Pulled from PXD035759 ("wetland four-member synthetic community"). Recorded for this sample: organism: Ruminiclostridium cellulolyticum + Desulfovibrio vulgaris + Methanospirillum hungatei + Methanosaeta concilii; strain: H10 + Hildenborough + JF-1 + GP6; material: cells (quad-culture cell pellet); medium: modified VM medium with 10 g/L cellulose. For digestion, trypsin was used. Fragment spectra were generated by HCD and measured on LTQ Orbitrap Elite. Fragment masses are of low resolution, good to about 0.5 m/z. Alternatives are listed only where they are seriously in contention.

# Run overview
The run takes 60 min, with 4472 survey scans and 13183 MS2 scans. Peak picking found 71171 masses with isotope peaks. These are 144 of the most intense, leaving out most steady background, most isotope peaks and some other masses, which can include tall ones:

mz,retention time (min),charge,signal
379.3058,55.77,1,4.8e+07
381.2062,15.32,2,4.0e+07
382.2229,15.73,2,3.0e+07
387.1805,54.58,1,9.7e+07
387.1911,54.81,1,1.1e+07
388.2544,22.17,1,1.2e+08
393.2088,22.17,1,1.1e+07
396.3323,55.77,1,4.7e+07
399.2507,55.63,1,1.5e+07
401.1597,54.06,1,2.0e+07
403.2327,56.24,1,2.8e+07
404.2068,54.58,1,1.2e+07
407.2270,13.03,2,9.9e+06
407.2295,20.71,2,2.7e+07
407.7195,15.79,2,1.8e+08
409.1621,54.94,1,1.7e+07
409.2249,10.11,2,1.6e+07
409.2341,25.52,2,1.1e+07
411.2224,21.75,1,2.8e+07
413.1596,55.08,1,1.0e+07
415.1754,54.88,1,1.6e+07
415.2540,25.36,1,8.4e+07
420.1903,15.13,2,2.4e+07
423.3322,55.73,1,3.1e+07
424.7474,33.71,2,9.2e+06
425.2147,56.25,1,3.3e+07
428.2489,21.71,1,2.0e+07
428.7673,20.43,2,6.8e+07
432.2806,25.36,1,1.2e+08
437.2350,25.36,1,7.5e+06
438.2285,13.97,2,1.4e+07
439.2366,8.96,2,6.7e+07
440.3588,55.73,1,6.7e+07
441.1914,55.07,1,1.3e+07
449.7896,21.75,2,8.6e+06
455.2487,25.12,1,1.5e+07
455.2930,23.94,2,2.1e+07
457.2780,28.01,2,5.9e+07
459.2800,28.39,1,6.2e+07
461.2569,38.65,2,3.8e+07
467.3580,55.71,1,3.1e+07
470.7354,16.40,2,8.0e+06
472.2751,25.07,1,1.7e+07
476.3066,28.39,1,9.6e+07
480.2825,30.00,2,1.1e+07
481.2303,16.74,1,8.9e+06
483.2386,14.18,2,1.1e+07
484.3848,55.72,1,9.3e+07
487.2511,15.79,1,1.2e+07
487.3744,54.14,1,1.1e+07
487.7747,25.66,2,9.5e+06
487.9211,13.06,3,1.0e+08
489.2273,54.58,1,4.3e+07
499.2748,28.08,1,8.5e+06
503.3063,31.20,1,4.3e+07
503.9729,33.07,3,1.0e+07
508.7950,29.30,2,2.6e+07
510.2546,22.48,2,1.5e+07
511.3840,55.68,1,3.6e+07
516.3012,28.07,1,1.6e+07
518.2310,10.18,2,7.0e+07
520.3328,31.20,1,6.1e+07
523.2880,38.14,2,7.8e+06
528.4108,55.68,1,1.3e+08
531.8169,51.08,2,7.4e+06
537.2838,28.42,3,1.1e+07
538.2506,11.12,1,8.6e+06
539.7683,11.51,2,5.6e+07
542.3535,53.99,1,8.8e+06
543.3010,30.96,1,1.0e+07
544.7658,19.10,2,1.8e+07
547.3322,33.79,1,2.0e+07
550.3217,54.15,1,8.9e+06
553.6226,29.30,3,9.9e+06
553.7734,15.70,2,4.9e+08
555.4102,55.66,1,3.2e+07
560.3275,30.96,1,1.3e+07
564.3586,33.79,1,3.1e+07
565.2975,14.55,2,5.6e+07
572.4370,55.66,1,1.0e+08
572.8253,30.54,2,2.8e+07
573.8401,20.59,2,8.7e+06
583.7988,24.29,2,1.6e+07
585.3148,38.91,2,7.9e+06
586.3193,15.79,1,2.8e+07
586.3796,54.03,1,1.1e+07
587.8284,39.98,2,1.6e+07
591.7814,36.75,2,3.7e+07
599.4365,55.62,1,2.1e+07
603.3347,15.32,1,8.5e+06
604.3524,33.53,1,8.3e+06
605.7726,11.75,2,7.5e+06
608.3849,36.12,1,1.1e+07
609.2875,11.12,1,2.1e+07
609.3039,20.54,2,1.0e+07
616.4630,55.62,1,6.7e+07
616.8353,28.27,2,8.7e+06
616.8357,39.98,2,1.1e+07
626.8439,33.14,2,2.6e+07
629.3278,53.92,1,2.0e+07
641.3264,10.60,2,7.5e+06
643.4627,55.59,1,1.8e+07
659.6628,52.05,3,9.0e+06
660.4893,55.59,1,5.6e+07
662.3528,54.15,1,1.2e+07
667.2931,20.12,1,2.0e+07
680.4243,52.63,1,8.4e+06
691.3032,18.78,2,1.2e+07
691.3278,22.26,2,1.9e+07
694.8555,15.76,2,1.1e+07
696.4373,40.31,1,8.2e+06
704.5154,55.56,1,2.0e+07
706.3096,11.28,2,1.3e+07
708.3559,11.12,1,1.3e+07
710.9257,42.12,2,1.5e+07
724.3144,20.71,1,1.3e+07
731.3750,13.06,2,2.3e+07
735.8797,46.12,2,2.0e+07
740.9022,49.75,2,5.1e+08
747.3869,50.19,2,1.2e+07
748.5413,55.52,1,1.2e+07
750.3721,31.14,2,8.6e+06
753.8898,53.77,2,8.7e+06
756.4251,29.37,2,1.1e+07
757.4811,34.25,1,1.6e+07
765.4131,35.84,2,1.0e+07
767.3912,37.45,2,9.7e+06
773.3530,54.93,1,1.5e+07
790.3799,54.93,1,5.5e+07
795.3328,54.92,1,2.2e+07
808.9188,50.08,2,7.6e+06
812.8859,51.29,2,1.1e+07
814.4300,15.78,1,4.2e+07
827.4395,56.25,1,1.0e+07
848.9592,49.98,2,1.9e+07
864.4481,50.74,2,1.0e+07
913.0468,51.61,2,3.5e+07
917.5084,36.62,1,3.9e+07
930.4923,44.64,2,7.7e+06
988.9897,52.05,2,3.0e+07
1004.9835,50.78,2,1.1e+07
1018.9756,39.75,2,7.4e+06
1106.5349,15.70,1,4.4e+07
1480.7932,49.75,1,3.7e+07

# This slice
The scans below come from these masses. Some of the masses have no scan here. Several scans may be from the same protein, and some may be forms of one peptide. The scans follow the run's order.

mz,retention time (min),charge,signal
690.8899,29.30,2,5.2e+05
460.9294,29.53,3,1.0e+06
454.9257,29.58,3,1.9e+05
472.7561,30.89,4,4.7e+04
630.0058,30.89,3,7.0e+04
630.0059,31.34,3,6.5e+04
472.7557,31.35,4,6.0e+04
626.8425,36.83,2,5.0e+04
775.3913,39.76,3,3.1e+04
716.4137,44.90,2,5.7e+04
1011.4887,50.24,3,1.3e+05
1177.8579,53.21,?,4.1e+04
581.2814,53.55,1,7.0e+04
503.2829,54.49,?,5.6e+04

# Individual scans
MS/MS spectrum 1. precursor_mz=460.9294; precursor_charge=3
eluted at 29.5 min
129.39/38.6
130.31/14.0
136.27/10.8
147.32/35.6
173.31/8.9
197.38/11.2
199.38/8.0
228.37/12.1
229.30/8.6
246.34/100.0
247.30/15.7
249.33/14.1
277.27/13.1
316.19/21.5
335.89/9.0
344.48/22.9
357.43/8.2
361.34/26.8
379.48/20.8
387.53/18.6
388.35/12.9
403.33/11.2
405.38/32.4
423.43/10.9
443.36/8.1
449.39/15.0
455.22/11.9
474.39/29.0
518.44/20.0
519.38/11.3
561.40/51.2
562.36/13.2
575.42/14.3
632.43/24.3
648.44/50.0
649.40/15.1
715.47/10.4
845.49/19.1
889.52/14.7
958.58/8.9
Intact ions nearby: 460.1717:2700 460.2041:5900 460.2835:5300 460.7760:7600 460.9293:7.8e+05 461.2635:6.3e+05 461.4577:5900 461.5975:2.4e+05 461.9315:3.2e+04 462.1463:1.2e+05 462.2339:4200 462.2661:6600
Peaks accounted for:
y1 +K	147.32
y2 +V	246.34
y3 +D	361.34
y4 +I	474.39
y5 +S	561.40
y6 +S	648.44
b3 +KYL	405.38
b4 +L	518.44
b5 +G	575.42
b6 +G	632.43
y9-18	845.49
y9-18^2+	423.43
y10-18	958.58
b7-18	715.47
precursor-18^3+	455.22
immonium Y	136.27
y5 13C	562.36
y6 13C	649.40
Potential peptides:
- KYLLGGTSSIDVK	0.99
From: Endoglucanase G (celCCG, P37700)

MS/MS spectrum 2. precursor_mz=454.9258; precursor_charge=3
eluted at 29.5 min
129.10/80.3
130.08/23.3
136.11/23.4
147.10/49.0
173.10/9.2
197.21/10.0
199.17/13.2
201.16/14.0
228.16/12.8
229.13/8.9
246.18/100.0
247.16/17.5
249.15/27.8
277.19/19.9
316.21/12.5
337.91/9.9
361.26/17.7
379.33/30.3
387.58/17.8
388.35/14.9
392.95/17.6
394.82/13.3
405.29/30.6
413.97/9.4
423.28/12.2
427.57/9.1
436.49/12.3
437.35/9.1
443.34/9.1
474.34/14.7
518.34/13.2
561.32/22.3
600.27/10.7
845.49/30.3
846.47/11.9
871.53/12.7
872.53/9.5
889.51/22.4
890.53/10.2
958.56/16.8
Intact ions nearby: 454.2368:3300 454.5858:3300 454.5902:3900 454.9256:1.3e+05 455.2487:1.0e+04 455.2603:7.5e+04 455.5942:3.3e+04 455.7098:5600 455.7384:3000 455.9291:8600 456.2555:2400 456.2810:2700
Compared with scan 1, this peptide measures about 18.01 Da lighter. The peaks in common include that scan's b3, b4, y1, y2, y3, y4 and y5.
Peaks accounted for:
y1 +K	147.10
y2 +V	246.18
y3 +D	361.26
y4 +I	474.34
y5 +S	561.32
y8^2+ +GTS[Dehydrated]	394.82
y9 +G	845.49
y9^2+	423.28
y10 +L	958.56
b3 +KYL	405.29
b4 +L	518.34
b9	889.51
y1-18	129.10
y2-18	228.16
b8-18^2+	392.95
b9-18	871.53
b9-18^2+	436.49
immonium Y	136.11
y9 13C	846.47
b9 13C	890.53
Potential peptides:
- KYLLGGTS[Dehydrated]SIDVK	0.50
- KYLLGGT[Dehydrated]SSIDVK	0.35
- anything else	0.15
Localization is not certain.
From: Endoglucanase G (celCCG, P37700)

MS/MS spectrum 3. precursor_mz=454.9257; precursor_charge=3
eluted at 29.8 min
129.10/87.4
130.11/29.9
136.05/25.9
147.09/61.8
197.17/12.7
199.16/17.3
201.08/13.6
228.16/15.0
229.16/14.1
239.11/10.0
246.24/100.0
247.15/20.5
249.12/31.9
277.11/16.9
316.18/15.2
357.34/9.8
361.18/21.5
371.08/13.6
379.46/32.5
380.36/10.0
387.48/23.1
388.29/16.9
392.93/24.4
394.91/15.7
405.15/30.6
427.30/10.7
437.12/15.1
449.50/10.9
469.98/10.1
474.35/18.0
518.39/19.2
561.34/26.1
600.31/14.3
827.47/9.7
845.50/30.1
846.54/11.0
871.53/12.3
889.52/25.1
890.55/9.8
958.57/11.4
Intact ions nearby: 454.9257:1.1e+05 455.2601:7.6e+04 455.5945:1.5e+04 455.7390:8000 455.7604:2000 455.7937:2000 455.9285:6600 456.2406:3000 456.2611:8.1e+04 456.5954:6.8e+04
Compared with scan 1, the neutral mass is about 18.01 Da lighter. Recurring here: that scan's b3, b4, y1, y2, y3, y4 and y5.
Peaks accounted for:
y1 +K	147.09
y2 +V	246.24
y3 +D	361.18
y4 +I	474.35
y5 +S	561.34
y8^2+ +GTS[Dehydrated]	394.91
y9 +G	845.50
y10 +L	958.57
b3 +KYL	405.15
b4 +L	518.39
b9	889.52
y1-18	129.10
y2-18	228.16
y7-18^2+	357.34
y9-18	827.47
b8-18^2+	392.93
b9-18	871.53
b12-17^2+ or b12-18^2+	600.31
immonium Y	136.05
y9 13C	846.54
b9 13C	890.55
Potential peptides:
- KYLLGGTS[Dehydrated]SIDVK	0.50
- KYLLGGT[Dehydrated]SSIDVK	0.35
- anything else	0.15
Localization is not certain.
From: Endoglucanase G (celCCG, P37700)

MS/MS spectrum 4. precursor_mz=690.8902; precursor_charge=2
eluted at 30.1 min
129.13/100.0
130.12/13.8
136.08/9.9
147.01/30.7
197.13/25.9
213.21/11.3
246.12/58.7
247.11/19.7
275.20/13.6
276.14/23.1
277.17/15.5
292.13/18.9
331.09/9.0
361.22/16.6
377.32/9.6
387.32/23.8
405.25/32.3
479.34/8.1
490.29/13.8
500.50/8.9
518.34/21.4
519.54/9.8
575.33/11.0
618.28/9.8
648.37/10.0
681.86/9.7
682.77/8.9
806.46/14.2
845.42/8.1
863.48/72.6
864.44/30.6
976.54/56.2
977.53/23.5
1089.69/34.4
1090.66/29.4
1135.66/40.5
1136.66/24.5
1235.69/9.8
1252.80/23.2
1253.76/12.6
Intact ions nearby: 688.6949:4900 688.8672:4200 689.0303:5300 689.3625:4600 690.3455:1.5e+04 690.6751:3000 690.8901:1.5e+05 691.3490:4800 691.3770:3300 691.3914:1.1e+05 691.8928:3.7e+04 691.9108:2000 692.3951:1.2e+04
Same neutral mass as scan 1, at another charge. Recurring here: scan 1's b3, b4, b5, y1, y2, y3 and y6.
Peaks accounted for:
y1 +K	147.01
y2 +V	246.12
y3 +D	361.22
y6 +SSI	648.37
y8 +GT	806.46
y9 +G	863.48
y10 +L	976.54
y11 +L	1089.69
y12 +Y	1252.80
b2 +KY	292.13
b3 +L	405.25
b4 +L	518.34
b5 +G	575.33
b11	1135.66
y1-18	129.13
y9-18	845.42
y12-17	1235.69
b2-17	275.20
b3-18	387.32
a3	377.32
a4	490.29
precursor-18^2+	681.86
immonium Y	136.08
y9 13C	864.44
y10 13C	977.53
y11 13C	1090.66
b11 13C	1136.66
y12 13C	1253.76
Potential peptides:
- KYLLGGTSSIDVK	0.99
From: Endoglucanase G (celCCG, P37700)

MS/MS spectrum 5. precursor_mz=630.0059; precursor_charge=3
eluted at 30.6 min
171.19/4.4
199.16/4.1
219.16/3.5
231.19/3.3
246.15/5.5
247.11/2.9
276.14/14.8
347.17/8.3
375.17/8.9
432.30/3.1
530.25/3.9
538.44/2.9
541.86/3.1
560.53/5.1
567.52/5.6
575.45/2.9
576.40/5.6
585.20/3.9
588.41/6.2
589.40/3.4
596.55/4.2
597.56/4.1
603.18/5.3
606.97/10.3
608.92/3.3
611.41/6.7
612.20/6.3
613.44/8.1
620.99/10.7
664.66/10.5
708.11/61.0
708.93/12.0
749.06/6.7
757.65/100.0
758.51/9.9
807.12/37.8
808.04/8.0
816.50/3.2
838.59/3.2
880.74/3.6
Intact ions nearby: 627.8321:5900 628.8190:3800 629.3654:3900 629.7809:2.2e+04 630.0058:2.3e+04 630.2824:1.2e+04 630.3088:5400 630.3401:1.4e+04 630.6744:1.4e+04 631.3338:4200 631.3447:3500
Peaks accounted for:
y4	530.25
y10^2+	606.97
y11^2+ +D	664.66
y12^2+ +S	708.11
y13^2+ +V	757.65
y14^2+ +V	807.12
b3 +AGF	276.14
b4 +V	375.17
b12-18^2+	613.44
a4	347.17
Potential peptides:
- AGFVVSDSNLRPDNKLR	0.90
From: IMP dehydrogenase/GMP reductase (Ccel_0394, B8I5W2)

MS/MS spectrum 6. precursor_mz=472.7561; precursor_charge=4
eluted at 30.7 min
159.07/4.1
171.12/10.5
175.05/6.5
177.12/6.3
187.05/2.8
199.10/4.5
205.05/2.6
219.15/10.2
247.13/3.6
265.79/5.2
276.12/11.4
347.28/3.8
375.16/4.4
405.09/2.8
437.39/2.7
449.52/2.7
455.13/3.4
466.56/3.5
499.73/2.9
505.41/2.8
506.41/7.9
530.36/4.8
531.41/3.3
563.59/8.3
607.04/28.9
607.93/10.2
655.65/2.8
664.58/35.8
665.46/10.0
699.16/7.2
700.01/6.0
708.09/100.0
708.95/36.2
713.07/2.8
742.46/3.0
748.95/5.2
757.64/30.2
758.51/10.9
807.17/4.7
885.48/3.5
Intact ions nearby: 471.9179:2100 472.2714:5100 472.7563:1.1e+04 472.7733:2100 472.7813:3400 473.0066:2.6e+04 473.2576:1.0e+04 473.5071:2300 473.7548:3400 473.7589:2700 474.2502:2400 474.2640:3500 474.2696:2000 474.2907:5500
The same neutral mass as scan 5, at another charge and at about the same time. The peaks in common include scan 5's b3, b4, y4, y10^2+, y11^2+, y12^2+, y13^2+ and y14^2+.
Peaks accounted for:
y1 +R	175.05
y4 +NKL	530.36
y4^2+	265.79
y6 +PD	742.46
y8^2+ +LR	506.41
y9^2+ +N	563.59
y10^2+ +S	607.04
y11^2+ +D	664.58
y12^2+ +S	708.09
y13^2+ +V	757.64
y14^2+ +V	807.17
b3 +AGF	276.12
b4 +V	375.16
Potential peptides:
- AGFVVSDSNLRPDNKLR	0.99
From: IMP dehydrogenase/GMP reductase (Ccel_0394, B8I5W2)

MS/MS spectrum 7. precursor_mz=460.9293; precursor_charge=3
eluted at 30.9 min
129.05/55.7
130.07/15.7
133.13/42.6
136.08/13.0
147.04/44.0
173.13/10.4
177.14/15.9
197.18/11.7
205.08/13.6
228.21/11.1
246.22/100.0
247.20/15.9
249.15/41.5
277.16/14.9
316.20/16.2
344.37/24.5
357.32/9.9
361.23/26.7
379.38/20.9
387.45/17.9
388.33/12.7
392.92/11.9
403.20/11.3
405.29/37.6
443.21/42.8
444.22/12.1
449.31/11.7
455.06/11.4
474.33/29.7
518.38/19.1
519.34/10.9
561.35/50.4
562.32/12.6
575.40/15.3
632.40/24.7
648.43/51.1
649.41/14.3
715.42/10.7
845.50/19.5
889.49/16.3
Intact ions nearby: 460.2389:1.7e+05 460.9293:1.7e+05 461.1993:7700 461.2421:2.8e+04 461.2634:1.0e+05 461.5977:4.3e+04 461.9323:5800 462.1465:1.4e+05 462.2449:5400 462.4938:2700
Same neutral mass as scan 4, in a different charge state. Recurring here: that scan's b3, b4, b5, y1, y2, y3 and y6.
Peaks accounted for:
y1 +K	147.04
y2 +V	246.22
y3 +D	361.23
y4 +I	474.33
y5 +S	561.35
y6 +S	648.43
b3 +KYL	405.29
b4 +L	518.38
b5 +G	575.40
b6 +G	632.40
y1-18	129.05
y2-18	228.21
y9-18	845.50
b7-18	715.42
b9-18	889.49
precursor-18^3+	455.06
immonium Y	136.08
y5 13C	562.32
y6 13C	649.41
Potential peptides:
- KYLLGGTSSIDVK	0.99
From: Endoglucanase G (celCCG, P37700)

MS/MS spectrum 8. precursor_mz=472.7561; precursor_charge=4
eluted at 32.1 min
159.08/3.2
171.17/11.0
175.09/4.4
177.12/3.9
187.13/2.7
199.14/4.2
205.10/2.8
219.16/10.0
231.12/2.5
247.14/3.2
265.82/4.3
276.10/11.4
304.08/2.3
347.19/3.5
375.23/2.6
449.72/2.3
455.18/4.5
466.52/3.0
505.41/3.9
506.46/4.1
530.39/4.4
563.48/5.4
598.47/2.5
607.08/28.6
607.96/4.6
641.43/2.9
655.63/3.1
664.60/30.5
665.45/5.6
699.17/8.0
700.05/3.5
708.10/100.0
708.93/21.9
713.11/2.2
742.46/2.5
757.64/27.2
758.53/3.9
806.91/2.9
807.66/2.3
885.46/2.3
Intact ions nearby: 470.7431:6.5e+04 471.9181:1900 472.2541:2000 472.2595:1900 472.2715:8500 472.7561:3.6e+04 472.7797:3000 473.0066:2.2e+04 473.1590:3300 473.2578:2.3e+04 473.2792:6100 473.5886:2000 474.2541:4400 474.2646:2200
Same precursor as scan 6. Recurring here: that scan's y6, y8^2+, y9^2+, y10^2+, y11^2+, y12^2+, y13^2+ and y14^2+.
Peaks accounted for:
y1 +R	175.09
y4 +NKL	530.39
y6 +PD	742.46
y8^2+ +LR	506.46
y9^2+ +N	563.48
y10^2+ +S	607.08
y11^2+ +D	664.60
y12^2+ +S	708.10
y13^2+ +V	757.64
y14^2+ +V	806.91
b3 +AGF	276.10
b4 +V	375.23
Potential peptides:
- AGFVVSDSNLRPDNKLR	0.99
From: IMP dehydrogenase/GMP reductase (Ccel_0394, B8I5W2)

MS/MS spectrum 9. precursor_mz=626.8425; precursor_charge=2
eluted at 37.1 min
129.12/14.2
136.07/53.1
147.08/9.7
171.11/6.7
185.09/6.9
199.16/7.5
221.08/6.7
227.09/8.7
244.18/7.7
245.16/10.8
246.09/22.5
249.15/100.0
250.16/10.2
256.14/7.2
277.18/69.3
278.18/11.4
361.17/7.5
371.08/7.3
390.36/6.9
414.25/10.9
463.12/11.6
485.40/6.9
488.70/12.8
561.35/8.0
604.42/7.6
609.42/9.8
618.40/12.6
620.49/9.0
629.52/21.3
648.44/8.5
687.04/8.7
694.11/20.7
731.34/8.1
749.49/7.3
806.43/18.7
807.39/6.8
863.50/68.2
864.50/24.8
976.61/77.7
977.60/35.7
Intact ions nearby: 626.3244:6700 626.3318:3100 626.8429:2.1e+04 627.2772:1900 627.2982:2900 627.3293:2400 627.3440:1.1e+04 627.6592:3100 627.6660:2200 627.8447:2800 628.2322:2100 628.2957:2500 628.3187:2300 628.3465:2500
Relative to scan 4, the neutral mass is about 128.10 Da lighter. Shared peaks include scan 4's y1, y2, y3, y6, y8, y9 and y10. Moved by the same mass: that scan's b3 to 277.18 (b2 here), b4 to 390.36 (b3 here).
Peaks accounted for:
y1 +K	147.08
y2 +V	246.09
y3 +D	361.17
y5 +SI	561.35
y6 +S	648.44
y7 +T	749.49
y8 +G	806.43
y9 +G	863.50
y10 +L	976.61
y10^2+	488.70
b2 +YL	277.18
b3 +L	390.36
y1-18	129.12
y7-18	731.34
a2	249.15
y8 13C	807.39
y9 13C	864.50
y10 13C	977.60
Potential peptides:
- YLLGGTSSIDVK	0.99
From: Endoglucanase G (celCCG, P37700)

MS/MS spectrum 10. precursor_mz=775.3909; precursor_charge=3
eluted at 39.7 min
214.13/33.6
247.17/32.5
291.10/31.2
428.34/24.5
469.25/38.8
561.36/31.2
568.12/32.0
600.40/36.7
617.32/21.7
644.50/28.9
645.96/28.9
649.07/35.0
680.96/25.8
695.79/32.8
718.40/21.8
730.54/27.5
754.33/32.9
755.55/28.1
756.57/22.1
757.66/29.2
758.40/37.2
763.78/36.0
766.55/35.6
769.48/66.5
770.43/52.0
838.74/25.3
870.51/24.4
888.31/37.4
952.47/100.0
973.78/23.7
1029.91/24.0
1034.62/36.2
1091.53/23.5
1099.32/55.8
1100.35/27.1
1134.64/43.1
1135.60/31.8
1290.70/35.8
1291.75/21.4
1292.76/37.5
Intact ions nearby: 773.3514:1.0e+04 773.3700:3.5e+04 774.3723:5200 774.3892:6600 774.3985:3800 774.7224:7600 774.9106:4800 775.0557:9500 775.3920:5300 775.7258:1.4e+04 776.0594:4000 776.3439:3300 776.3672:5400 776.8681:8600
Peaks accounted for: nothing assigned
Potential peptides: no confident match

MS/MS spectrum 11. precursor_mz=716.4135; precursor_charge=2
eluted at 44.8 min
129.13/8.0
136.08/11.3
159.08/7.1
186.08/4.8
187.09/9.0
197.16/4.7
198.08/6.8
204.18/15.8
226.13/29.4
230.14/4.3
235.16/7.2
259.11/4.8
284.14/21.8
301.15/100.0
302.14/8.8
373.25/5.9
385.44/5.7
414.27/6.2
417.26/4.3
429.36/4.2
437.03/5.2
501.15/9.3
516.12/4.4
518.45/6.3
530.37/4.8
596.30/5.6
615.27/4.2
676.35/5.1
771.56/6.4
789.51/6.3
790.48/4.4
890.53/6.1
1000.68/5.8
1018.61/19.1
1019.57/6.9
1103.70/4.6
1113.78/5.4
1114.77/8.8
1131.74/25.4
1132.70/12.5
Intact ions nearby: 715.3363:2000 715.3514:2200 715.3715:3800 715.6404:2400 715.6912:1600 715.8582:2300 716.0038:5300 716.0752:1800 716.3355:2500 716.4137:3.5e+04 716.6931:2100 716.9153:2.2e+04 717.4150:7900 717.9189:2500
Peaks accounted for:
y2 +QG	204.18
y3 +P	301.15
y4 +L	414.27
b4	518.45
b6 +GT	676.35
b7 +I	789.51
b8 +T	890.53
b9 +Q	1018.61
b10 +L	1131.74
y2-18	186.08
y2-17	187.09
y3-17	284.14
b7-18	771.56
b9-18	1000.68
b10-18	1113.78
b10-17	1114.77
a10	1103.70
immonium Y	136.08
b9 13C	1019.57
b10 13C	1132.70
Potential peptides:
- KYLLGTITQLPQG	0.99
From: Endoglucanase G (celCCG, P37700)

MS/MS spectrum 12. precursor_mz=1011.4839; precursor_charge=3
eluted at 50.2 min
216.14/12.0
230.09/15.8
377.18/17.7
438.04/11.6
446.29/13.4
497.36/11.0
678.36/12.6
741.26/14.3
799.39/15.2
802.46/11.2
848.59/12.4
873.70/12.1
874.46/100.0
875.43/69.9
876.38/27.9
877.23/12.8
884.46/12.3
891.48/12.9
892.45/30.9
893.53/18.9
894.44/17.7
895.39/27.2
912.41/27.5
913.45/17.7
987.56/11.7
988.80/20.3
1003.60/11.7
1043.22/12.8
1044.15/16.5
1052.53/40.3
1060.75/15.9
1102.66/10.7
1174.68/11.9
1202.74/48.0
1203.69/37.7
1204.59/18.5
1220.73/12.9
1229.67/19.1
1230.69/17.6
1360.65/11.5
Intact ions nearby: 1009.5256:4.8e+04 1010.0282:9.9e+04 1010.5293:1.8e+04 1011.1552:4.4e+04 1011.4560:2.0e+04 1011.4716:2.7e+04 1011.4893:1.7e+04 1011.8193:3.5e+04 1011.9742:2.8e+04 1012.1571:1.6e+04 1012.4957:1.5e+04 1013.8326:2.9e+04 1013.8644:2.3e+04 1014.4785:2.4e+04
Peaks accounted for:
y8	892.45
y11 +TNI	1220.73
b2 +ND	230.09
b3 +F	377.18
b7	799.39
b8 +L	912.41
y6-18	678.36
y8-18	874.46
y9-18	987.56
y10-17	1102.66
y19-18^2+	1003.60
b4-18	446.29
b8-17	895.39
b16-18^2+	848.59
a8	884.46
y8-18 13C	875.43
y8 13C	893.53
b8 13C	913.45
Potential peptides:
- NDFSYDGLPTTSTVNTVTNIPVYDN[Deamidated]GVK	0.55
- NDFSYDGLPTTSTVNTVTN[Deamidated]IPVYDNGVK	0.20
- anything else	0.25
Localization is not certain.
From: Endoglucanase G (celCCG, P37700), if the peptide is right

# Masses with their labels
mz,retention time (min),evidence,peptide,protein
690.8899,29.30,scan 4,KYLLGGTSSIDVK,celCCG
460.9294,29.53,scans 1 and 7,KYLLGGTSSIDVK,celCCG
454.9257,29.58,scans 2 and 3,KYLLGGTS[Dehydrated]SIDVK (site uncertain),celCCG
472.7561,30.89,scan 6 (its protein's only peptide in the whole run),AGFVVSDSNLRPDNKLR,IMP dehydrogenase/GMP reductase (B8I5W2) (rests on one peptide)
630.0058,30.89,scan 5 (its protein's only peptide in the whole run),AGFVVSDSNLRPDNKLR,IMP dehydrogenase/GMP reductase (B8I5W2) (rests on one peptide)
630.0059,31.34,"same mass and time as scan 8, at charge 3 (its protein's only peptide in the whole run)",AGFVVSDSNLRPDNKLR,IMP dehydrogenase/GMP reductase (B8I5W2) (rests on one peptide)
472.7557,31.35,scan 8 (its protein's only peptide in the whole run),AGFVVSDSNLRPDNKLR,IMP dehydrogenase/GMP reductase (B8I5W2) (rests on one peptide)
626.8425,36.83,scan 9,YLLGGTSSIDVK,celCCG
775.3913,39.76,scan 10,unknown,-
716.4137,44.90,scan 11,KYLLGTITQLPQG,celCCG
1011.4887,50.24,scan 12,NDFSYDGLPTTSTVNTVTNIPVYDN[Deamidated]GVK (uncertain),"celCCG, if the peptide is right"
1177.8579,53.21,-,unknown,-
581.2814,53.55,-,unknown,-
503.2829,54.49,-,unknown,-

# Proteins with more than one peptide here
- Scans 1, 2, 3, 4, 7, 9 and 11: 3 peptides of Endoglucanase G (celCCG, P37700). These scans cover residues 681-693 and 713-725 of its 725 residues. Scan 12 may belong here too.